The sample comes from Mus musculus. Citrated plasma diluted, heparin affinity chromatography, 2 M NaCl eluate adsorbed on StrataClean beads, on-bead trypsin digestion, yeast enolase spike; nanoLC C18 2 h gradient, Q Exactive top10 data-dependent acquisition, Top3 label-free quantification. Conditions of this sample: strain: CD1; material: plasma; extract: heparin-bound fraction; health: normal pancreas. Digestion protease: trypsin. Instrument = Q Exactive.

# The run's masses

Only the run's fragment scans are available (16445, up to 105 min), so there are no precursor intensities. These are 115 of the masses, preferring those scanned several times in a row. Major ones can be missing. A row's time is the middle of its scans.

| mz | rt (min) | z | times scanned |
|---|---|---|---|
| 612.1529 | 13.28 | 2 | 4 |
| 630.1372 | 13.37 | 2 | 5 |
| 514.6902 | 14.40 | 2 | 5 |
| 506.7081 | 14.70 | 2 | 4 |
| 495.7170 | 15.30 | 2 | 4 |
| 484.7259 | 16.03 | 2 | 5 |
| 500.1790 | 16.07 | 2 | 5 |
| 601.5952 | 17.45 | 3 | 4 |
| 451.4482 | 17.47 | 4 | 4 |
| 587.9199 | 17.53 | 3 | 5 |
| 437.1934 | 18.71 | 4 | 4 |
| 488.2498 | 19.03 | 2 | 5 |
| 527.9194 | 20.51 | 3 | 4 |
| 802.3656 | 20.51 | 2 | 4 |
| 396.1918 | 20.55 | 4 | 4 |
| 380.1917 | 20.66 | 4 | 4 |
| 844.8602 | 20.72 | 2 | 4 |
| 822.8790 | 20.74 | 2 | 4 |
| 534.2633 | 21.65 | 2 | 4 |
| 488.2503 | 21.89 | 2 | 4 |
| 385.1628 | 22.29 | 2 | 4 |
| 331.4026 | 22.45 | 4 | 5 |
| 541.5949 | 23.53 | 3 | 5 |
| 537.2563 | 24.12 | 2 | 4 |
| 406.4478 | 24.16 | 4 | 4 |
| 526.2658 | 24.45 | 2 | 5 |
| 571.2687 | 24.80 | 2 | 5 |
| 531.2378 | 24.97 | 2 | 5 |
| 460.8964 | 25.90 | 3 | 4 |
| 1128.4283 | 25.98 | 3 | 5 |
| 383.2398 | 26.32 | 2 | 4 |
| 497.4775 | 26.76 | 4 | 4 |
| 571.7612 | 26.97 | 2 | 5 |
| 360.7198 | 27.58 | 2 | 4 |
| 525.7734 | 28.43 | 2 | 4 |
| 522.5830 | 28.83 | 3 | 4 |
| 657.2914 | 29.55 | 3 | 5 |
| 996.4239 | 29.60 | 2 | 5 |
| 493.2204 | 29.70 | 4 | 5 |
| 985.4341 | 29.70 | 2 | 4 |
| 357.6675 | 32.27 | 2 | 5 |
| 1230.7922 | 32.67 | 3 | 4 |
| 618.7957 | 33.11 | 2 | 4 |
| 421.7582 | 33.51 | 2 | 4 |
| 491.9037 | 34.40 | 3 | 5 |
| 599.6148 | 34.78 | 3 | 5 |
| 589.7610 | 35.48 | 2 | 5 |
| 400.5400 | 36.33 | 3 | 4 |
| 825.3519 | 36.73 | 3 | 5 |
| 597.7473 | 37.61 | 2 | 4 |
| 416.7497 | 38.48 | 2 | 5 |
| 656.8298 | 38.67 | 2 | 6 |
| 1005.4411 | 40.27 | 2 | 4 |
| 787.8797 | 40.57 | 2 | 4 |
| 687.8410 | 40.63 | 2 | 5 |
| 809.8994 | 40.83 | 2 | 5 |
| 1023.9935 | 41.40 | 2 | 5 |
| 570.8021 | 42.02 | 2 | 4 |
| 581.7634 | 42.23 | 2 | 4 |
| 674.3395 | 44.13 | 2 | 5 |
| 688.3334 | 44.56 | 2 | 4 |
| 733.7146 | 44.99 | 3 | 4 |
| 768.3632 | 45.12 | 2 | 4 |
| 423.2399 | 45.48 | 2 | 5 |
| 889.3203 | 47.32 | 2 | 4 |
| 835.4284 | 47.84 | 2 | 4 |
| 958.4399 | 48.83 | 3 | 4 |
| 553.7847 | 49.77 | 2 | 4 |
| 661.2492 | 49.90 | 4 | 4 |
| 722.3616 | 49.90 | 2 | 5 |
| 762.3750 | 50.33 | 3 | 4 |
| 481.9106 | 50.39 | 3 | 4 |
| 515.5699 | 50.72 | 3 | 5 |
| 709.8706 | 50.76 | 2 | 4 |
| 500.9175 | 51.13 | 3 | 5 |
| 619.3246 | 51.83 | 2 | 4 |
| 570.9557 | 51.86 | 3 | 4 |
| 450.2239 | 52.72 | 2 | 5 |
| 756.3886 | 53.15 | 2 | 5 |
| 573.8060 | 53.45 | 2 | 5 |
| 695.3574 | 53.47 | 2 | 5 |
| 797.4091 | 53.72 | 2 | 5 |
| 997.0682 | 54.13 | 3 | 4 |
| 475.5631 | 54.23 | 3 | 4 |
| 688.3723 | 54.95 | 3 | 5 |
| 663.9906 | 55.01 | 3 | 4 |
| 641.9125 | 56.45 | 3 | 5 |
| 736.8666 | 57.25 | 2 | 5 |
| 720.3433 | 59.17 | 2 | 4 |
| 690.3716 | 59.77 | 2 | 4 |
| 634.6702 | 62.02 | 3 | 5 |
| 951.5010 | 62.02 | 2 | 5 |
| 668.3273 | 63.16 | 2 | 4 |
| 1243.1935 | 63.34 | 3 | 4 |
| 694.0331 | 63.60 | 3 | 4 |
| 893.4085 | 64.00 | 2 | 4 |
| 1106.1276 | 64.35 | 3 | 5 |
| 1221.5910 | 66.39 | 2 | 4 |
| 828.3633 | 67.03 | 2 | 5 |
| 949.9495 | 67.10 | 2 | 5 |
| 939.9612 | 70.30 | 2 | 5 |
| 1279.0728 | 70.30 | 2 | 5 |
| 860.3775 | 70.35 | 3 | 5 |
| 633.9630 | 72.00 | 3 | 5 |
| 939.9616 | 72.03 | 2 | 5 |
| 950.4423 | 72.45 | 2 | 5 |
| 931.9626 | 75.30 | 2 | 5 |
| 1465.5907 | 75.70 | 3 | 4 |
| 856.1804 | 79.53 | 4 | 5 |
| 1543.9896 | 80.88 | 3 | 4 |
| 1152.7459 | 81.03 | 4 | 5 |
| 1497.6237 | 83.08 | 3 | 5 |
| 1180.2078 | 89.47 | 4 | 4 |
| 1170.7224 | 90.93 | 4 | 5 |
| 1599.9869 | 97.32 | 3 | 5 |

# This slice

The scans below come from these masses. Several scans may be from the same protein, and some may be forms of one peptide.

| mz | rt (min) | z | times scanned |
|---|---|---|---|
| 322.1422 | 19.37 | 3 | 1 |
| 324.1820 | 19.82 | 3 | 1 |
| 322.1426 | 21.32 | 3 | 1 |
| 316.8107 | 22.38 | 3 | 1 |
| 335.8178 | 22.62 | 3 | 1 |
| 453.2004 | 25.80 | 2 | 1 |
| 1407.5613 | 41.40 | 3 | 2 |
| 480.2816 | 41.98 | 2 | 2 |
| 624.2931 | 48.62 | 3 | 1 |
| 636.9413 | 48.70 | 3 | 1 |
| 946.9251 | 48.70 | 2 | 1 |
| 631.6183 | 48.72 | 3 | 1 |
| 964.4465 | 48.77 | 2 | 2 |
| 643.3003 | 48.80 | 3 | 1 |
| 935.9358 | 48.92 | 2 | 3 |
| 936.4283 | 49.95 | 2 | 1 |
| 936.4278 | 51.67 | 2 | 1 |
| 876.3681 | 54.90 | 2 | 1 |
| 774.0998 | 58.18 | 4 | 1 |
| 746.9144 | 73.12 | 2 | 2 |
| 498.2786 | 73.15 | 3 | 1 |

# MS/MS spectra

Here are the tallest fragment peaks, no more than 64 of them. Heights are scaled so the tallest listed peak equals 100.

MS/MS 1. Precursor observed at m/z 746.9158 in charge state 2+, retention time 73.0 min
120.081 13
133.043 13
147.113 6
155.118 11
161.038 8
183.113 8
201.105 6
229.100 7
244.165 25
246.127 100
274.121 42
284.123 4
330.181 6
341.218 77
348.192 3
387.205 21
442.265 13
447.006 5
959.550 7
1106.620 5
Fragment matches: 147.113 y(1)+ | 244.165 y(2)+ | 341.218 y(3)+ | 442.265 y(4)+ | 959.550 y(9)+ | 1106.620 y(10)+ | 274.121 b(2)+ | 387.205 b(3)+ | 133.043 a(1)+ | 246.127 a(2)+ | 330.181 LFS-H2O internal | 348.192 LFS internal | 120.081 imm. F
Candidates, best first: {"C[Carbamidomethyl]LLFSFLAVTPPK": "very high"}

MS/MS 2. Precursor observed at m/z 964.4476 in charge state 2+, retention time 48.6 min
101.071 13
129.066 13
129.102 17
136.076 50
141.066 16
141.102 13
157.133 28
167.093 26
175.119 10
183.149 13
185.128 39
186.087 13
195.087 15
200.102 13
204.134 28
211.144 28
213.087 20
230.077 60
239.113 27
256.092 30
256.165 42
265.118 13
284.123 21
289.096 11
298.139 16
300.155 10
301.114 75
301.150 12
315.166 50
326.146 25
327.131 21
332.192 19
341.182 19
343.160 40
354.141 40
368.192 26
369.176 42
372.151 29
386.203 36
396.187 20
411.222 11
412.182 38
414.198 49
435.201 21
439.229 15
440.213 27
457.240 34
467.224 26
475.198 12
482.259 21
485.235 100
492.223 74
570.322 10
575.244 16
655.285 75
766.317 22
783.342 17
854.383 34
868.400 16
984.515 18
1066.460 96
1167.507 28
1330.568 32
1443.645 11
Fragment matches: none made
Candidates, best first: unidentified

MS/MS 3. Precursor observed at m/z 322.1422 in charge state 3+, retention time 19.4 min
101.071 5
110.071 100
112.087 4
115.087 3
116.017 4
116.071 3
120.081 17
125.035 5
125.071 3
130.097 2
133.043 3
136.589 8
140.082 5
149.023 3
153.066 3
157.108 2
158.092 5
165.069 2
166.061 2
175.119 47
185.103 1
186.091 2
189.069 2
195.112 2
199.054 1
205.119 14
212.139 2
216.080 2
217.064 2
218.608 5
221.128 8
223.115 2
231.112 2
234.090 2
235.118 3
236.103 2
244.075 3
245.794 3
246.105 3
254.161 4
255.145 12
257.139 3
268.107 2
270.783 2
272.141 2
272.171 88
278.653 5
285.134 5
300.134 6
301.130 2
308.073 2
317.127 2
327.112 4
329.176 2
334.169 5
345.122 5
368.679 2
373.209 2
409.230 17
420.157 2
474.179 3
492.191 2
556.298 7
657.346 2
Fragment matches: 175.119 y(1)+ | 272.171 y(2)+ | 136.589 y(2)++ | 409.230 y(3)+ | 205.119 y(3)++ | 556.298 y(4)+ | 278.653 y(4)++ | 657.346 y(5)+ | 329.176 y(5)++ | 308.073 b(2)+ | 157.108 y(1)-H2O+ | 158.092 y(1)-NH3+ | 254.161 y(2)-H2O+ | 255.145 y(2)-NH3+ | 244.075 b(2)-CH4SO+ | 345.122 b(3)-CH4SO+ | 492.191 b(4)-CH4SO+ | 235.118 HP internal | 257.139 FH-CO internal | 285.134 FH internal | 110.071 imm. H | 112.087 imm. R-NH3 | 120.081 imm. F | 133.043 imm. C(cam)
Candidates, best first: {"M[Oxidation]C[Carbamidomethyl]TFHPR": "very high"}

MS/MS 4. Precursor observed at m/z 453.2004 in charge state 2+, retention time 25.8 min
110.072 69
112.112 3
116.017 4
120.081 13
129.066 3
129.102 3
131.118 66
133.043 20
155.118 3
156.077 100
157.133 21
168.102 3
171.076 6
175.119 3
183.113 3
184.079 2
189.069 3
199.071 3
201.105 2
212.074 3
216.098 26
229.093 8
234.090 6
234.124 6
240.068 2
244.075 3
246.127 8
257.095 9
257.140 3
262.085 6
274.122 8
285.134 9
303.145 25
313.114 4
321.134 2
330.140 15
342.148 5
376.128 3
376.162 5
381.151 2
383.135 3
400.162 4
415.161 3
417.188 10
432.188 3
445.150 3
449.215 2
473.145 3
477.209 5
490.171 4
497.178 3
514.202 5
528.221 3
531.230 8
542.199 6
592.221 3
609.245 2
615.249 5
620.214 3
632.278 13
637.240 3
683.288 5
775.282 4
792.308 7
Fragment matches: 156.077 y(1)+ | 303.145 y(2)+ | 417.188 y(3)+ | 531.230 y(4)+ | 632.278 y(5)+ | 792.308 y(6)+ | 274.122 b(2)+ | 285.134 y(2)-H2O+ | 400.162 y(3)-NH3+ | 514.202 y(4)-NH3+ | 615.249 y(5)-NH3+ | 775.282 y(6)-NH3+ | 246.127 a(2)+ | 216.098 TN internal | 229.093 NN internal | 234.090 C[Carbamidomethyl]T-CO internal | 244.075 C[Carbamidomethyl]T-H2O internal | 262.085 C[Carbamidomethyl]T internal | 330.140 TNN internal | 376.128 C[Carbamidomethyl]TN internal | 376.162 NNF internal | 477.209 TNNF internal | 490.171 C[Carbamidomethyl]TNN internal | 110.072 imm. H | 120.081 imm. F | 133.043 imm. C(cam)
Candidates, best first: {"LC[Carbamidomethyl]TNNFH": "very high"}

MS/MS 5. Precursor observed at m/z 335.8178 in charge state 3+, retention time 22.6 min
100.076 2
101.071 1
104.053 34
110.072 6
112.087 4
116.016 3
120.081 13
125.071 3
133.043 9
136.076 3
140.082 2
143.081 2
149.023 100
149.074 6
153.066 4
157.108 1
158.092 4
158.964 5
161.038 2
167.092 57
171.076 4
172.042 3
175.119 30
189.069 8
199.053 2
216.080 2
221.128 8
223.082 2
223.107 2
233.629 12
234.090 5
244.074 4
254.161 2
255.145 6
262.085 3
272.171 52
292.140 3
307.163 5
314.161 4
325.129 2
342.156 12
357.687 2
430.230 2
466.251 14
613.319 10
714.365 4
Fragment matches: 175.119 y(1)+ | 272.171 y(2)+ | 466.251 y(3)+ | 233.629 y(3)++ | 613.319 y(4)+ | 307.163 y(4)++ | 714.365 y(5)+ | 357.687 y(5)++ | 292.140 y(6)+++ | 157.108 y(1)-H2O+ | 158.092 y(1)-NH3+ | 254.161 y(2)-H2O+ | 255.145 y(2)-NH3+ | 234.090 C[Carbamidomethyl]T-CO internal | 244.074 C[Carbamidomethyl]T-H2O internal | 262.085 C[Carbamidomethyl]T internal | 314.161 FH[Carbamidomethyl]-CO internal | 342.156 FH[Carbamidomethyl] internal | 104.053 imm. M | 110.072 imm. H | 112.087 imm. R-NH3 | 120.081 imm. F | 133.043 imm. C(cam)
Candidates, best first: {"MC[Carbamidomethyl]TFH[Carbamidomethyl]PR": "high"}

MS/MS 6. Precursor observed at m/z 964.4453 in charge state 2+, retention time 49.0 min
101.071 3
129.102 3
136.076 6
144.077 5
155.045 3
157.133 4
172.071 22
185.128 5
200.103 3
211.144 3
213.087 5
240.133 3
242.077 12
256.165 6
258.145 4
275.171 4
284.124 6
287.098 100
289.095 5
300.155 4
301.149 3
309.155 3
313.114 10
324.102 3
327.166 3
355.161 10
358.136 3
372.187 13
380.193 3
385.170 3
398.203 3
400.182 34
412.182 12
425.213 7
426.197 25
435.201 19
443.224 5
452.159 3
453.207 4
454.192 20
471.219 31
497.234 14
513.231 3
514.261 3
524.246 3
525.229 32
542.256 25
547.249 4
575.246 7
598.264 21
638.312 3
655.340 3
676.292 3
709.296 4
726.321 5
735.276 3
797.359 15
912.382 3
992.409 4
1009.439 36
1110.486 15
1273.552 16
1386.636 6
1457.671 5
Fragment matches: 275.171 y(2)+ | 435.201 y(3)+ | 598.264 y(4)+ | 726.321 y(5)+ | 797.359 y(6)+ | 912.382 y(7)+ | 1009.439 y(8)+ | 1110.486 y(9)+ | 1273.552 y(10)+ | 1386.636 y(11)+ | 1457.671 y(12)+ | 172.071 b(2)+ | 287.098 b(3)+ | 400.182 b(4)+ | 471.219 b(5)+ | 542.256 b(6)+ | 655.340 b(7)+ | 129.102 y(1)-H2O+ | 258.145 y(2)-NH3+ | 709.296 y(5)-NH3+ | 992.409 y(8)-NH3+ | 453.207 b(5)-H2O+ | 524.246 b(6)-H2O+ | 144.077 a(2)+ | 372.187 a(4)+ | 443.224 a(5)+ | 514.261 a(6)+ | 157.133 LA-CO internal | 185.128 LA internal | 200.103 AQ internal | 213.087 PD internal | 256.165 LAA internal | 284.124 PDA internal | 289.095 C[Carbamidomethyl]Q internal | 300.155 DLA internal | 324.102 YC[Carbamidomethyl] internal | 385.170 TPDA internal | 412.182 PDAQ internal | 452.159 QYC[Carbamidomethyl] internal | 575.246 PDAQY internal | 735.276 PDAQYC[Carbamidomethyl] internal | 101.071 imm. Q | 136.076 imm. Y
Candidates, best first: {"[Carbamidomethyl]-GGDLAAIYTPDAQYC[Carbamidomethyl]QK": "low"}

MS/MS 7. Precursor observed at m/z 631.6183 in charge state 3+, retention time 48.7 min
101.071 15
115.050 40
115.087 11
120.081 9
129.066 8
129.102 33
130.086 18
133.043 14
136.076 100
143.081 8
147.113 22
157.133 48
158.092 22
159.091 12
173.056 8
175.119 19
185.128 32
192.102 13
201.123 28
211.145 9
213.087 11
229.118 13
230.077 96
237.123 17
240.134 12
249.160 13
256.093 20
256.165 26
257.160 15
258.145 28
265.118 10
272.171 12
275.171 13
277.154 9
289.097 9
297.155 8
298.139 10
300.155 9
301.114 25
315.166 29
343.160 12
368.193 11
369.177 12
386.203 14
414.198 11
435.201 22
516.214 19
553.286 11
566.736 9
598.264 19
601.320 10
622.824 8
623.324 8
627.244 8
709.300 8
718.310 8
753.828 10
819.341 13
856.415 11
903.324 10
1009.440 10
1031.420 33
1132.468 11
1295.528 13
Fragment matches: 147.113 y(1)+ | 275.171 y(2)+ | 435.201 y(3)+ | 598.264 y(4)+ | 1031.420 y(8)+ | 516.214 y(8)++ | 1132.468 y(9)+ | 566.736 y(9)++ | 1295.528 y(10)+ | 115.050 b(2)+ | 230.077 b(3)+ | 343.160 b(4)+ | 414.198 b(5)+ | 129.102 y(1)-H2O+ | 130.086 y(1)-NH3+ | 257.160 y(2)-H2O+ | 258.145 y(2)-NH3+ | 709.300 y(5)-NH3+ | 315.166 a(4)+ | 386.203 a(5)+ | 115.087 AA-CO internal | 143.081 AA internal | 157.133 LA-CO internal | 173.056 GD internal | 185.128 LA internal | 201.123 DL-CO internal | 229.118 DL internal | 237.123 YT-CO internal | 249.160 IY-CO internal | 256.165 LAA internal | 265.118 YT internal | 277.154 IY internal | 289.097 C[Carbamidomethyl]Q internal | 300.155 DLA internal | 101.071 imm. Q | 133.043 imm. C(cam) | 136.076 imm. Y
Candidates, best first: {"GGDLAAIYTPDAQYC[Carbamidomethyl]QK with a sodium ion in place of a proton (+21.982 Da); the site is not settled": "high"}

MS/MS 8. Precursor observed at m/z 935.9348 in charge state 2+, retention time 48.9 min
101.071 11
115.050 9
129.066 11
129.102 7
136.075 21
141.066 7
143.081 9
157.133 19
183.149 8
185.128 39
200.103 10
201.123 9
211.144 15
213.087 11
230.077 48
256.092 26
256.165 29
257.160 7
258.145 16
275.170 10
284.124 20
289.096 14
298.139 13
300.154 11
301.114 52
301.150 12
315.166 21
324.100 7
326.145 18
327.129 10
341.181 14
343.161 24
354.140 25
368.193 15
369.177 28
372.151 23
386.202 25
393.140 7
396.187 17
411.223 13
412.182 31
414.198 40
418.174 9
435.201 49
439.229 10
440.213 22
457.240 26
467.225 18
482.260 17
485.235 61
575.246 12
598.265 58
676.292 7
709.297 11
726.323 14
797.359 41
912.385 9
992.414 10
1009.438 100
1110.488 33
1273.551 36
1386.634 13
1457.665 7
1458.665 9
Against scan 7, this peptide measures about 21.98 Da lighter. The peaks in common include scan 7's b(2)+, b(3)+, b(4)+, b(5)+, y(2)+, y(3)+ and y(4)+. Shifted by that mass: scan 7's y(8)+ to 1009.438, y(9)+ to 1110.488, y(10)+ to 1273.551.
Fragment matches: 275.170 y(2)+ | 435.201 y(3)+ | 598.265 y(4)+ | 726.323 y(5)+ | 797.359 y(6)+ | 912.385 y(7)+ | 1009.438 y(8)+ | 1110.488 y(9)+ | 1273.551 y(10)+ | 1386.634 y(11)+ | 1457.665 y(12)+ | 115.050 b(2)+ | 230.077 b(3)+ | 343.161 b(4)+ | 414.198 b(5)+ | 485.235 b(6)+ | 129.102 y(1)-H2O+ | 257.160 y(2)-H2O+ | 258.145 y(2)-NH3+ | 418.174 y(3)-NH3+ | 709.297 y(5)-NH3+ | 992.414 y(8)-NH3+ | 396.187 b(5)-H2O+ | 467.225 b(6)-H2O+ | 315.166 a(4)+ | 386.202 a(5)+ | 457.240 a(6)+ | 143.081 AA internal | 157.133 LA-CO internal | 185.128 LA internal | 200.103 AQ internal | 213.087 PD internal | 256.165 LAA internal | 284.124 PDA internal | 289.096 C[Carbamidomethyl]Q internal | 300.154 DLA internal | 324.100 YC[Carbamidomethyl] internal | 412.182 PDAQ internal | 575.246 PDAQY internal | 101.071 imm. Q | 136.075 imm. Y | 1458.665 y(12)+ isotope
Candidates, best first: {"GGDLAAIYTPDAQYC[Carbamidomethyl]QK": "very high"}

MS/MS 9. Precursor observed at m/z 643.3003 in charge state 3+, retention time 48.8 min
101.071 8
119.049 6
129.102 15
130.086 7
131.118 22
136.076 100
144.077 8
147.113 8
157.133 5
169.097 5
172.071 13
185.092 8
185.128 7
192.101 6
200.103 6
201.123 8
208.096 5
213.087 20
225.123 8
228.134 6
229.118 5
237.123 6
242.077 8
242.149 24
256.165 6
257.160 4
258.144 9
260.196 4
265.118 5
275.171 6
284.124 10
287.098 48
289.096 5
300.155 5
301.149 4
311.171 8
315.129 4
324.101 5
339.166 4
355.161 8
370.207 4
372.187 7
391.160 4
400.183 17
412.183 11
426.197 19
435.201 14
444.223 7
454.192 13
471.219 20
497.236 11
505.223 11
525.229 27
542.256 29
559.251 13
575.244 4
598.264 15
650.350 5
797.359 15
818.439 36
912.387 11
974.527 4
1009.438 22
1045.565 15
Compared with scan 8, this peptide measures about 57.02 Da heavier. Shared peaks include scan 8's y(2)+, y(3)+, y(4)+, y(6)+, y(7)+ and y(8)+. Shifted by that mass: that scan's b(2)+ to 172.071, b(3)+ to 287.098, b(4)+ to 400.183, b(5)+ to 471.219, b(6)+ to 542.256.
Fragment matches: 147.113 y(1)+ | 275.171 y(2)+ | 435.201 y(3)+ | 598.264 y(4)+ | 797.359 y(6)+ | 912.387 y(7)+ | 1009.438 y(8)+ | 505.223 y(8)++ | 172.071 b(2)+ | 287.098 b(3)+ | 400.183 b(4)+ | 471.219 b(5)+ | 542.256 b(6)+ | 129.102 y(1)-H2O+ | 130.086 y(1)-NH3+ | 257.160 y(2)-H2O+ | 258.144 y(2)-NH3+ | 144.077 a(2)+ | 372.187 a(4)+ | 157.133 LA-CO internal | 185.092 PD-CO internal | 185.128 LA internal | 200.103 AQ internal | 201.123 DL-CO internal | 213.087 PD internal | 229.118 DL internal | 237.123 YT-CO internal | 256.165 LAA internal | 265.118 YT internal | 284.124 PDA internal | 289.096 C[Carbamidomethyl]Q internal | 300.155 DLA internal | 315.129 DAQ internal | 324.101 YC[Carbamidomethyl] internal | 412.183 PDAQ internal | 575.244 PDAQY internal | 101.071 imm. Q | 136.076 imm. Y
Candidates, best first: {"[Carbamidomethyl]-GGDLAAIYTPDAQYC[Carbamidomethyl]QK": "moderate"}

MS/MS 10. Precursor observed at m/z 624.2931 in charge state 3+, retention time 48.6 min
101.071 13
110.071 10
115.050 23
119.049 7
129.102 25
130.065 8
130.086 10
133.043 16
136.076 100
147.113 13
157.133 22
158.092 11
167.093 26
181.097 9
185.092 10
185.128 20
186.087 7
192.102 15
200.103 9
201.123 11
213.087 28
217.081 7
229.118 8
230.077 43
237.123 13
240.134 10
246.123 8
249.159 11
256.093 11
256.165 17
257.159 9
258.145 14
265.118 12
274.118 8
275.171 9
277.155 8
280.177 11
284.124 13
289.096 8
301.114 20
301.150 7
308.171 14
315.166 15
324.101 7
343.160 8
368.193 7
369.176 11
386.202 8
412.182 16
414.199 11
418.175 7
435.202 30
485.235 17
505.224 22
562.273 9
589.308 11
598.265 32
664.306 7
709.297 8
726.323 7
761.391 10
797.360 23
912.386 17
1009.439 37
Same neutral mass as scan 8, in a different charge state and at about the same time. Recurring here: scan 8's b(6)+, y(2)+, y(3)+, y(4)+, y(5)+, y(6)+, y(7)+ and y(8)+.
Fragment matches: 147.113 y(1)+ | 275.171 y(2)+ | 435.202 y(3)+ | 598.265 y(4)+ | 726.323 y(5)+ | 797.360 y(6)+ | 912.386 y(7)+ | 1009.439 y(8)+ | 505.224 y(8)++ | 115.050 b(2)+ | 230.077 b(3)+ | 343.160 b(4)+ | 414.199 b(5)+ | 485.235 b(6)+ | 129.102 y(1)-H2O+ | 130.086 y(1)-NH3+ | 257.159 y(2)-H2O+ | 258.145 y(2)-NH3+ | 418.175 y(3)-NH3+ | 709.297 y(5)-NH3+ | 315.166 a(4)+ | 386.202 a(5)+ | 157.133 LA-CO internal | 185.092 PD-CO internal | 185.128 LA internal | 200.103 AQ internal | 201.123 DL-CO internal | 213.087 PD internal | 229.118 DL internal | 237.123 YT-CO internal | 249.159 IY-CO internal | 256.165 LAA internal | 265.118 YT internal | 277.155 IY internal | 284.124 PDA internal | 289.096 C[Carbamidomethyl]Q internal | 324.101 YC[Carbamidomethyl] internal | 412.182 PDAQ internal | 101.071 imm. Q | 133.043 imm. C(cam) | 136.076 imm. Y
Candidates, best first: {"GGDLAAIYTPDAQYC[Carbamidomethyl]QK": "very high"}

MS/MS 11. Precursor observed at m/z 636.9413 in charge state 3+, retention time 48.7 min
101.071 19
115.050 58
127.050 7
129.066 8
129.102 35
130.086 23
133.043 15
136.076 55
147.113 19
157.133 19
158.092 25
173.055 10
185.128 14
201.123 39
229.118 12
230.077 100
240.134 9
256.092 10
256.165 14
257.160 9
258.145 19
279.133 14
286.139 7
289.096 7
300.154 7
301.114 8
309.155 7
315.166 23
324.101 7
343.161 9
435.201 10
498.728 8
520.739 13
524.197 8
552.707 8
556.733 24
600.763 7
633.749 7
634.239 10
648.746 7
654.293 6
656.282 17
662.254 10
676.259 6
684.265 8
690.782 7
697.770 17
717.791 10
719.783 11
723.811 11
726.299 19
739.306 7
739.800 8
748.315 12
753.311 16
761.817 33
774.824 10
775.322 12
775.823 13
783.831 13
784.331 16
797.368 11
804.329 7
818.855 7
Compared with scan 10, this peptide measures about 37.94 Da heavier. Recurring here: that scan's b(2)+, b(3)+, b(4)+, y(1)+, y(3)+ and y(6)+. Moved by the same mass, divided by the ion's charge: scan 10's y(8)++ to 524.197.
Fragment matches: 147.113 y(1)+ | 435.201 y(3)+ | 797.368 y(6)+ | 524.197 y(8)++ | 748.315 y(12)++ | 783.831 y(13)++ | 115.050 b(2)+ | 230.077 b(3)+ | 343.161 b(4)+ | 129.102 y(1)-H2O+ | 130.086 y(1)-NH3+ | 257.160 y(2)-H2O+ | 258.145 y(2)-NH3+ | 739.306 y(12)-H2O++ | 739.800 y(12)-NH3++ | 774.824 y(13)-H2O++ | 775.322 y(13)-NH3++ | 315.166 a(4)+ | 256.165 LAA internal | 286.139 GDL internal | 300.154 DLA internal | 101.071 imm. Q | 133.043 imm. C(cam) | 136.076 imm. Y | 775.823 y(13)-NH3++ isotope | 784.331 y(13)++ isotope
Candidates, best first: {"GGDLAAIYTPDAQYC[Carbamidomethyl]QK with a calcium ion in place of two protons (+37.947 Da); the site is not settled": "high"}

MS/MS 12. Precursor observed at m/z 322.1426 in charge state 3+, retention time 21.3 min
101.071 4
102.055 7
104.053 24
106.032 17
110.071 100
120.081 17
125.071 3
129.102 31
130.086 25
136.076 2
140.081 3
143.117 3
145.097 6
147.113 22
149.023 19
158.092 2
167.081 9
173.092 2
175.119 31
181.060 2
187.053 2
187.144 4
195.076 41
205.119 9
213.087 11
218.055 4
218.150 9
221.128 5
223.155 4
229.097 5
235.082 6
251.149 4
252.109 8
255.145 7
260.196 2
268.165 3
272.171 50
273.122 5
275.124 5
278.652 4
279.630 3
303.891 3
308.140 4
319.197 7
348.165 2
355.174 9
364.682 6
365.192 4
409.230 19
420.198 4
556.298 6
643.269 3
Same precursor as scan 3, but 2 min later. The peaks in common include scan 3's y(1)+, y(2)+, y(3)+, y(3)++, y(4)+ and y(4)++.
Fragment matches: 175.119 y(1)+ | 272.171 y(2)+ | 409.230 y(3)+ | 205.119 y(3)++ | 556.298 y(4)+ | 278.652 y(4)++ | 158.092 y(1)-NH3+ | 255.145 y(2)-NH3+ | 104.053 imm. M | 110.071 imm. H | 120.081 imm. F
Candidates, best first: {"M[Oxidation]C[Carbamidomethyl]TFHPR": "high"}

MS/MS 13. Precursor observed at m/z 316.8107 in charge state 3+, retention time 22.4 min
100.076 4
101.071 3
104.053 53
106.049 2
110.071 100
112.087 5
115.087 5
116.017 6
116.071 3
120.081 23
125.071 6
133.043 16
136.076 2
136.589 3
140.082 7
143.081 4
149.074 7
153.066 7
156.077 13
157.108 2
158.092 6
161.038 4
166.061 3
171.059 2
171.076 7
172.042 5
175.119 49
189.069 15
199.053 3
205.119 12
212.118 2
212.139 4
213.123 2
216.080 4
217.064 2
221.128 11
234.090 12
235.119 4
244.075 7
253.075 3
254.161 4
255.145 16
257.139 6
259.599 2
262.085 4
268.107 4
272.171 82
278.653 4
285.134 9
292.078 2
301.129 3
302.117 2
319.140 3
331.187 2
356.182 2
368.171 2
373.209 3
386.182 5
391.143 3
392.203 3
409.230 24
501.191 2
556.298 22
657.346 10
Against scan 5, the neutral mass is about 57.02 Da lighter. The peaks in common include that scan's y(1)+ and y(2)+. Shifted by that mass, divided by the ion's charge: scan 5's y(3)+ to 409.230, y(3)++ to 205.119, y(4)+ to 556.298, y(4)++ to 278.653, y(5)+ to 657.346.
Fragment matches: 175.119 y(1)+ | 272.171 y(2)+ | 136.589 y(2)++ | 409.230 y(3)+ | 205.119 y(3)++ | 556.298 y(4)+ | 278.653 y(4)++ | 657.346 y(5)+ | 292.078 b(2)+ | 157.108 y(1)-H2O+ | 158.092 y(1)-NH3+ | 254.161 y(2)-H2O+ | 255.145 y(2)-NH3+ | 392.203 y(3)-NH3+ | 234.090 C[Carbamidomethyl]T-CO internal | 235.119 HP internal | 244.075 C[Carbamidomethyl]T-H2O internal | 257.139 FH-CO internal | 262.085 C[Carbamidomethyl]T internal | 285.134 FH internal | 368.171 TFH-H2O internal | 386.182 TFH internal | 104.053 imm. M | 110.071 imm. H | 112.087 imm. R-NH3 | 120.081 imm. F | 133.043 imm. C(cam)
Candidates, best first: {"MC[Carbamidomethyl]TFHPR": "very high"}

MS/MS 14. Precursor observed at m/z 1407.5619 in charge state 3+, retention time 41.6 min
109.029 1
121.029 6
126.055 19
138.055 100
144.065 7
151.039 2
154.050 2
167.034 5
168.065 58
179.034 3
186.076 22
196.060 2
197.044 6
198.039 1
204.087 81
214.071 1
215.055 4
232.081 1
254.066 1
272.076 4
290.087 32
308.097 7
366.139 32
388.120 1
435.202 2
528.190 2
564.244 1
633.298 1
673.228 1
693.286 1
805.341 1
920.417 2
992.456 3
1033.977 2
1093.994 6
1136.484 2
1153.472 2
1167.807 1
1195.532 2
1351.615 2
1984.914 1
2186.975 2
Fragment matches: 435.202 y(3)+ | 564.244 y(4)+ | 693.286 y(5)+ | 920.417 y(7)+ | 1136.484 y(9)+ | 1351.615 y(11)+ | 633.298 b(6)+ | 138.055 HexNAc fragment | 144.065 HexNAc fragment | 168.065 HexNAc-2H2O | 186.076 HexNAc-H2O | 204.087 HexNAc | 290.087 NeuGc-H2O | 308.097 NeuGc | 366.139 HexHexNAc | 528.190 Hex2HexNAc | 992.456 Y0++ | 1093.994 Y1++ | 1195.532 Y2++ | 2186.975 Y1+
Candidates, best first: {"GSNFN[Glycan:HexNAc4Hex5NeuGc2]ISKTDNIEEC[Carbamidomethyl]QK": "high"}

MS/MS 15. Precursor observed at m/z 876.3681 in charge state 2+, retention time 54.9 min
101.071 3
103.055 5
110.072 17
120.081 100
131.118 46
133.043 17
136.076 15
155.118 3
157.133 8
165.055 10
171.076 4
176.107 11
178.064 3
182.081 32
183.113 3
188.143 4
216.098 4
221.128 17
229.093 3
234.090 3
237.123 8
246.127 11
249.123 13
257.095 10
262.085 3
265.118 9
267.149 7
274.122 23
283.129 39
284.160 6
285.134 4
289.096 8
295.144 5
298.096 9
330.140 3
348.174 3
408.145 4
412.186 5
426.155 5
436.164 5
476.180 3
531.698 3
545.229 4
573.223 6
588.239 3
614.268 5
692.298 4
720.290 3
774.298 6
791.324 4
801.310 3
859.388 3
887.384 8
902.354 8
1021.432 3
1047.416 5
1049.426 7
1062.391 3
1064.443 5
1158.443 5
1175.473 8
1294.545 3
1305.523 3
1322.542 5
Fragment matches: 182.081 y(1)+ | 283.129 y(2)+ | 274.122 b(2)+ | 887.384 b(7)+ | 1047.416 b(8)+ | 1175.473 b(9)+ | 588.239 b(9)++ | 1322.542 b(10)+ | 265.118 y(2)-H2O+ | 412.186 y(3)-H2O+ | 1158.443 b(9)-NH3+ | 1305.523 b(10)-NH3+ | 246.127 a(2)+ | 859.388 a(7)+ | 1294.545 a(10)+ | 216.098 TN internal | 221.128 FT-CO internal | 229.093 NN internal | 234.090 C[Carbamidomethyl]T-CO internal | 249.123 FT internal | 262.085 C[Carbamidomethyl]T internal | 267.149 FF-CO internal | 285.134 FH internal | 289.096 C[Carbamidomethyl]Q internal | 295.144 FF internal | 298.096 HC[Carbamidomethyl] internal | 330.140 TNN internal | 426.155 HC[Carbamidomethyl]Q internal | 436.164 C[Carbamidomethyl]QF internal | 573.223 FHC[Carbamidomethyl]Q internal | 101.071 imm. Q | 110.072 imm. H | 120.081 imm. F | 133.043 imm. C(cam) | 136.076 imm. Y
Candidates, best first: {"LC[Carbamidomethyl]TNNFHC[Carbamidomethyl]QFFTY": "very high"}

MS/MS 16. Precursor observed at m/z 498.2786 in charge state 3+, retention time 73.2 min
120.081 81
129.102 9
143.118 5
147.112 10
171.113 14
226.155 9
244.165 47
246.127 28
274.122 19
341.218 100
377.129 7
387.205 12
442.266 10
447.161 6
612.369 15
The same neutral mass as scan 1, in a different charge state and at about the same time. Shared peaks include that scan's b(2)+, b(3)+, y(1)+, y(2)+, y(3)+ and y(4)+.
Fragment matches: 147.112 y(1)+ | 244.165 y(2)+ | 341.218 y(3)+ | 171.113 y(3)++ | 442.266 y(4)+ | 612.369 y(6)+ | 274.122 b(2)+ | 387.205 b(3)+ | 129.102 y(1)-H2O+ | 226.155 y(2)-H2O+ | 246.127 a(2)+ | 120.081 imm. F
Candidates, best first: {"C[Carbamidomethyl]LLFSFLAVTPPK": "very high"}

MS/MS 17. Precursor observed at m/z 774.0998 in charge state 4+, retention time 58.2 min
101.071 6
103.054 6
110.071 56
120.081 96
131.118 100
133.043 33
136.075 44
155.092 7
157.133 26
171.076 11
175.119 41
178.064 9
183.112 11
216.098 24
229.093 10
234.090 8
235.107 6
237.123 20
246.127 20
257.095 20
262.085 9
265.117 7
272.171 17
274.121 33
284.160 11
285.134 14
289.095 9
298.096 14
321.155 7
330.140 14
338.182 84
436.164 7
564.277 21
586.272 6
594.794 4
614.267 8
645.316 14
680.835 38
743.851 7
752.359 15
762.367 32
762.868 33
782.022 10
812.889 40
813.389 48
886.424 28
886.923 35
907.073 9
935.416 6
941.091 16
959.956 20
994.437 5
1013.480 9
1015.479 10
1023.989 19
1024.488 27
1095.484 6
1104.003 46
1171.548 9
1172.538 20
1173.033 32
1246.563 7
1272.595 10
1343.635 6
Fragment matches: 175.119 y(1)+ | 338.182 y(2)+ | 564.277 y(4)+ | 594.794 y(9)++ | 645.316 y(10)++ | 680.835 y(11)++ | 762.367 y(12)++ | 812.889 y(13)++ | 886.424 y(14)++ | 959.956 y(15)++ | 1023.989 y(16)++ | 1104.003 y(17)++ | 1172.538 y(18)++ | 782.022 y(18)+++ | 907.073 y(21)+++ | 274.121 b(2)+ | 321.155 y(2)-NH3+ | 1013.480 y(7)-NH3+ | 1171.548 y(9)-NH3+ | 1272.595 y(10)-NH3+ | 1343.635 y(11)-NH3+ | 1015.479 y(16)-NH3++ | 1095.484 y(17)-NH3++ | 246.127 a(2)+ | 216.098 TN internal | 229.093 NN internal | 234.090 C[Carbamidomethyl]T-CO internal | 235.107 YA internal | 237.123 TY-CO internal | 262.085 C[Carbamidomethyl]T internal | 265.117 TY internal | 285.134 FH internal | 289.095 C[Carbamidomethyl]Q internal | 298.096 HC[Carbamidomethyl] internal | 330.140 TNN internal | 436.164 C[Carbamidomethyl]QF internal | 101.071 imm. Q | 110.071 imm. H | 120.081 imm. F | 133.043 imm. C(cam) | 136.075 imm. Y | 762.868 y(12)++ isotope | 813.389 y(13)++ isotope | 886.923 y(14)++ isotope | 1024.488 y(16)++ isotope | 1173.033 y(18)++ isotope
Candidates, best first: {"LC[Carbamidomethyl]TNNFHC[Carbamidomethyl]QFFTYATSAFYRPEYR": "very high"}

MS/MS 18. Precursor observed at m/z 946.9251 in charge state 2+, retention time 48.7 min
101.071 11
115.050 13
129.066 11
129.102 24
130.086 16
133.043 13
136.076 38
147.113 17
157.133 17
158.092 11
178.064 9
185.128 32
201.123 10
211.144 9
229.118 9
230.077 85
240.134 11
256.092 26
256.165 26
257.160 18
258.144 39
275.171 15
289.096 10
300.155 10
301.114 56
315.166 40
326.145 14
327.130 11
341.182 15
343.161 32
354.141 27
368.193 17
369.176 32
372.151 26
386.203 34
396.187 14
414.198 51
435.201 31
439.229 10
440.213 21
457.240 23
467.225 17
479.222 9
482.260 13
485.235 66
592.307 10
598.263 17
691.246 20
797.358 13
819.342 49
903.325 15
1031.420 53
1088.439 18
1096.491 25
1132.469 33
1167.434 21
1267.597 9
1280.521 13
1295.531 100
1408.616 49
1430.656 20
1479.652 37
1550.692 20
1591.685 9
The same neutral mass as scan 7, at another charge and at about the same time. Shared peaks include scan 7's b(5)+, y(1)+, y(2)+, y(3)+, y(4)+, y(8)+, y(9)+ and y(10)+.
Fragment matches: 147.113 y(1)+ | 275.171 y(2)+ | 435.201 y(3)+ | 598.263 y(4)+ | 797.358 y(6)+ | 1031.420 y(8)+ | 1132.469 y(9)+ | 1295.531 y(10)+ | 1408.616 y(11)+ | 1479.652 y(12)+ | 1550.692 y(13)+ | 115.050 b(2)+ | 230.077 b(3)+ | 343.161 b(4)+ | 414.198 b(5)+ | 485.235 b(6)+ | 1096.491 b(11)+ | 129.102 y(1)-H2O+ | 130.086 y(1)-NH3+ | 257.160 y(2)-H2O+ | 258.144 y(2)-NH3+ | 396.187 b(5)-H2O+ | 467.225 b(6)-H2O+ | 315.166 a(4)+ | 386.203 a(5)+ | 457.240 a(6)+ | 157.133 LA-CO internal | 185.128 LA internal | 201.123 DL-CO internal | 229.118 DL internal | 256.165 LAA internal | 289.096 C[Carbamidomethyl]Q internal | 300.155 DLA internal | 101.071 imm. Q | 133.043 imm. C(cam) | 136.076 imm. Y
Candidates, best first: {"GGDLAAIYTPDAQYC[Carbamidomethyl]QK with a sodium ion in place of a proton (+21.982 Da) (unlocalised)": "high"}

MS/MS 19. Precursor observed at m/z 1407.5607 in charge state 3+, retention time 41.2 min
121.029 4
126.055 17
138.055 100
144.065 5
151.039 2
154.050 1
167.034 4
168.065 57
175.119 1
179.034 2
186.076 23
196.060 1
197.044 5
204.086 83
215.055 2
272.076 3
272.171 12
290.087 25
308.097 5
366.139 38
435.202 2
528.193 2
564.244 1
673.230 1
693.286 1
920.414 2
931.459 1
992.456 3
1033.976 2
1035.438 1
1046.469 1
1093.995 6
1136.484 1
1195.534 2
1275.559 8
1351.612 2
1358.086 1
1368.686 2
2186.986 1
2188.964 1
Fragment matches: 435.202 y(3)+ | 564.244 y(4)+ | 693.286 y(5)+ | 920.414 y(7)+ | 1035.438 y(8)+ | 1136.484 y(9)+ | 1351.612 y(11)+ | 931.459 b(9)-H2O+ | 138.055 HexNAc fragment | 144.065 HexNAc fragment | 168.065 HexNAc-2H2O | 186.076 HexNAc-H2O | 204.086 HexNAc | 290.087 NeuGc-H2O | 308.097 NeuGc | 366.139 HexHexNAc | 528.193 Hex2HexNAc | 992.456 Y0++ | 1093.995 Y1++ | 1195.534 Y2++ | 2186.986 Y1+
Candidates, best first: {"GSNFN[Glycan:HexNAc4Hex5NeuGc2]ISKTDNIEEC[Carbamidomethyl]QK": "high"}

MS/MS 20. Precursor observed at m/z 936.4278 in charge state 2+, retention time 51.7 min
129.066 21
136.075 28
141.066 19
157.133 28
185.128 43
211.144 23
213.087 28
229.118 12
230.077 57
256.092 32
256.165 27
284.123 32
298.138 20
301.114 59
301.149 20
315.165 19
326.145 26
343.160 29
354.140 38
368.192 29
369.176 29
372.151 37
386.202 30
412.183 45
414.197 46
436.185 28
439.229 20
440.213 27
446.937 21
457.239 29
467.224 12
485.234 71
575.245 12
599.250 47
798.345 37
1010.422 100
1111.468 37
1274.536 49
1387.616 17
Against scan 10, the neutral mass is about 0.98 Da heavier. The peaks in common include scan 10's b(3)+, b(4)+, b(5)+ and b(6)+. Shifted by that mass: that scan's y(3)+ to 436.185, y(4)+ to 599.250, y(6)+ to 798.345, y(8)+ to 1010.422.
Fragment matches: 436.185 y(3)+ | 599.250 y(4)+ | 798.345 y(6)+ | 1010.422 y(8)+ | 1111.468 y(9)+ | 1274.536 y(10)+ | 1387.616 y(11)+ | 230.077 b(3)+ | 343.160 b(4)+ | 414.197 b(5)+ | 485.234 b(6)+ | 467.224 b(6)-H2O+ | 315.165 a(4)+ | 386.202 a(5)+ | 457.239 a(6)+ | 157.133 LA-CO internal | 185.128 LA internal | 213.087 PD internal | 229.118 DL internal | 256.165 LAA internal | 284.123 PDA internal | 412.183 PDAQ internal | 575.245 PDAQY internal | 136.075 imm. Y
Candidates, best first: {"GGDLAAIYTPDAQYC[Carbamidomethyl]Q[Deamidated]K": "very high"}

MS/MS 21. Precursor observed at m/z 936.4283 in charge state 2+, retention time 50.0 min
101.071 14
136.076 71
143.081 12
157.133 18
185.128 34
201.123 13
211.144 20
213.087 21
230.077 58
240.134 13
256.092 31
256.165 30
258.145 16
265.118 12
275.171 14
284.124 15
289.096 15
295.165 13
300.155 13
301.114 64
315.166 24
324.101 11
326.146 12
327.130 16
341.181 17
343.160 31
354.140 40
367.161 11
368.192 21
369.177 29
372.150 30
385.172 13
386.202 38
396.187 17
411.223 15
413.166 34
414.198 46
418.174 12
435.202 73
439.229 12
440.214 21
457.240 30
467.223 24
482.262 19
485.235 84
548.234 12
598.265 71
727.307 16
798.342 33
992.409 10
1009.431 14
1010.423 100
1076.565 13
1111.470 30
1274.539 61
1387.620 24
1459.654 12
The same precursor as scan 20, but 2 min earlier. A modification may sit on another residue here, which would move the fragments between the two sites. Shared peaks include scan 20's b(4)+, b(5)+, b(6)+, y(6)+, y(8)+, y(9)+, y(10)+ and y(11)+.
Fragment matches: 275.171 y(2)+ | 435.202 y(3)+ | 598.265 y(4)+ | 727.307 y(5)+ | 798.342 y(6)+ | 1010.423 y(8)+ | 1111.470 y(9)+ | 1274.539 y(10)+ | 1387.620 y(11)+ | 230.077 b(3)+ | 343.160 b(4)+ | 414.198 b(5)+ | 485.235 b(6)+ | 258.145 y(2)-NH3+ | 418.174 y(3)-NH3+ | 992.409 y(8)-H2O+ | 396.187 b(5)-H2O+ | 467.223 b(6)-H2O+ | 315.166 a(4)+ | 386.202 a(5)+ | 457.240 a(6)+ | 143.081 AA internal | 157.133 LA-CO internal | 185.128 LA internal | 213.087 PD internal | 256.165 LAA internal | 265.118 YT internal | 284.124 PDA internal | 289.096 C[Carbamidomethyl]Q internal | 300.155 DLA internal | 324.101 YC[Carbamidomethyl] internal | 385.172 TPDA internal | 413.166 PDAQ[Deamidated] internal | 101.071 imm. Q | 136.076 imm. Y
Candidates, best first: {"GGDLAAIYTPDAQ[Deamidated]YC[Carbamidomethyl]QK": "very high"}

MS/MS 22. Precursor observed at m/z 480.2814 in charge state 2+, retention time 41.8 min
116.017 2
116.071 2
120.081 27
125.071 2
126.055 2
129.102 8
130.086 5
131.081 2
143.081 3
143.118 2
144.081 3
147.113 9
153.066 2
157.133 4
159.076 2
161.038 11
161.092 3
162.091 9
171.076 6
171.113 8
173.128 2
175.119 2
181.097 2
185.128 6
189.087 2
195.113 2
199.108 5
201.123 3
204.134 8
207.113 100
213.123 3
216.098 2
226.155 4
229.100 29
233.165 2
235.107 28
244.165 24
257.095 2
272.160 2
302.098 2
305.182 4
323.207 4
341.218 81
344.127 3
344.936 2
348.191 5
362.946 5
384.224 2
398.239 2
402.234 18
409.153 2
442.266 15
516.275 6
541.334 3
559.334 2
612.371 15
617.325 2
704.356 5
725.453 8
Relative to scan 16, the neutral mass is about 533.27 Da lighter. The peaks in common include that scan's y(1)+, y(2)+, y(3)+, y(4)+ and y(6)+.
Fragment matches: 147.113 y(1)+ | 244.165 y(2)+ | 341.218 y(3)+ | 442.266 y(4)+ | 541.334 y(5)+ | 612.371 y(6)+ | 725.453 y(7)+ | 235.107 b(2)+ | 348.191 b(3)+ | 129.102 y(1)-H2O+ | 130.086 y(1)-NH3+ | 226.155 y(2)-H2O+ | 323.207 y(3)-H2O+ | 213.123 y(4)-NH3++ | 207.113 a(2)+ | 143.118 AV-CO internal | 157.133 LA-CO internal | 171.113 AV internal | 173.128 VT-CO internal | 181.097 TP-H2O internal | 185.128 LA internal | 195.113 PP internal | 199.108 TP internal | 201.123 VT internal | 272.160 AVT internal | 120.081 imm. F
Candidates, best first: {"SFLAVTPPK": "very high"}

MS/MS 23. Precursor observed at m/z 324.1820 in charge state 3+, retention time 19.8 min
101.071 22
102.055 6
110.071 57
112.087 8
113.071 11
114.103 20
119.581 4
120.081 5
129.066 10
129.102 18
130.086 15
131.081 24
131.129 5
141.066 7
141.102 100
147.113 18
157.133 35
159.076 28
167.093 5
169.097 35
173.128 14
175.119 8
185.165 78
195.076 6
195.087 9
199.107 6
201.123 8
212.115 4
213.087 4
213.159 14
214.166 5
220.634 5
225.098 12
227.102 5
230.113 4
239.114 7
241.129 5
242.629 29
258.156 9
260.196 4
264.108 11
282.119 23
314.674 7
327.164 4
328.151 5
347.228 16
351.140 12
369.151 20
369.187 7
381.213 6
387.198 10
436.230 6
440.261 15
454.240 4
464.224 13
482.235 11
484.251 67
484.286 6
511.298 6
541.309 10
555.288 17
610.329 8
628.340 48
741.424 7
Fragment matches: 147.113 y(1)+ | 260.196 y(2)+ | 347.228 y(3)+ | 484.286 y(4)+ | 541.309 y(5)+ | 628.340 y(6)+ | 314.674 y(6)++ | 741.424 y(7)+ | 159.076 b(2)+ | 230.113 b(3)+ | 129.102 y(1)-H2O+ | 130.086 y(1)-NH3+ | 610.329 y(6)-H2O+ | 141.066 b(2)-H2O+ | 131.081 a(2)+ | 264.108 SGH-H2O internal | 282.119 SGH internal | 369.151 SGHS internal | 110.071 imm. H
Candidates, best first: {"TGAISGHSLK": "very high"}

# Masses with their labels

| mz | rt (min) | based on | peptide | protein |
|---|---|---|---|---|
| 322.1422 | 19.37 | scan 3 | M[Oxidation]C[Carbamidomethyl]TFHPR | Klkb1 |
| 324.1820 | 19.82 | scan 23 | TGAISGHSLK | Klkb1 |
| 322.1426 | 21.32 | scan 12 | M[Oxidation]C[Carbamidomethyl]TFHPR | Klkb1 |
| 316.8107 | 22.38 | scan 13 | MC[Carbamidomethyl]TFHPR | Klkb1 |
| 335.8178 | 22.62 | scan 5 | MC[Carbamidomethyl]TFH[Carbamidomethyl]PR | Klkb1 |
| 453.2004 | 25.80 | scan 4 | LC[Carbamidomethyl]TNNFH | Klkb1 |
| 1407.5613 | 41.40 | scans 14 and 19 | GSNFN[Glycan:HexNAc4Hex5NeuGc2]ISKTDNIEEC[Carbamidomethyl]QK | Klkb1 |
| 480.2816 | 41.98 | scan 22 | SFLAVTPPK | Klkb1 |
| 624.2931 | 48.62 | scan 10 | GGDLAAIYTPDAQYC[Carbamidomethyl]QK | Klkb1 |
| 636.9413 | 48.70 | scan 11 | GGDLAAIYTPDAQYC[Carbamidomethyl]QK, carrying a calcium ion in place of two protons (+37.947 Da) at an undetermined site | Klkb1 |
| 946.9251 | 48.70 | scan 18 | GGDLAAIYTPDAQYC[Carbamidomethyl]QK, carrying a sodium ion in place of a proton (+21.982 Da) at an undetermined site | Klkb1 |
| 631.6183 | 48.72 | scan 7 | GGDLAAIYTPDAQYC[Carbamidomethyl]QK with a sodium ion in place of a proton (+21.982 Da); the site is not settled | Klkb1 |
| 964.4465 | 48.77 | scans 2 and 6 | [Carbamidomethyl]-GGDLAAIYTPDAQYC[Carbamidomethyl]QK (uncertain) | Klkb1, if the peptide is right |
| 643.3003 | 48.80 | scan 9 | [Carbamidomethyl]-GGDLAAIYTPDAQYC[Carbamidomethyl]QK (uncertain) | Klkb1, if the peptide is right |
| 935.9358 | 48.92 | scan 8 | GGDLAAIYTPDAQYC[Carbamidomethyl]QK | Klkb1 |
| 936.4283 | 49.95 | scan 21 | GGDLAAIYTPDAQ[Deamidated]YC[Carbamidomethyl]QK | Klkb1 |
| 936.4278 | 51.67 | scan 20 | GGDLAAIYTPDAQYC[Carbamidomethyl]Q[Deamidated]K | Klkb1 |
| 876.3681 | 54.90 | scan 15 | LC[Carbamidomethyl]TNNFHC[Carbamidomethyl]QFFTY | Klkb1 |
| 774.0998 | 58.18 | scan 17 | LC[Carbamidomethyl]TNNFHC[Carbamidomethyl]QFFTYATSAFYRPEYR | Klkb1 |
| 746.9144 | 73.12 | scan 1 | C[Carbamidomethyl]LLFSFLAVTPPK | Klkb1 |
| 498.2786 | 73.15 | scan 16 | C[Carbamidomethyl]LLFSFLAVTPPK | Klkb1 |

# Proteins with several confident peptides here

- Scans 1, 3, 4, 5, 7, 8, 10, 11, 12, 13, 14, 15, 16, 17, 18, 19, 20, 21, 22 and 23: 9 peptides of Plasma kallikrein (Klkb1, P26262). These scans cover residues 33-69, 93-102 and 123-163 of its 638 residues. Scans 6 and 9 may belong here too.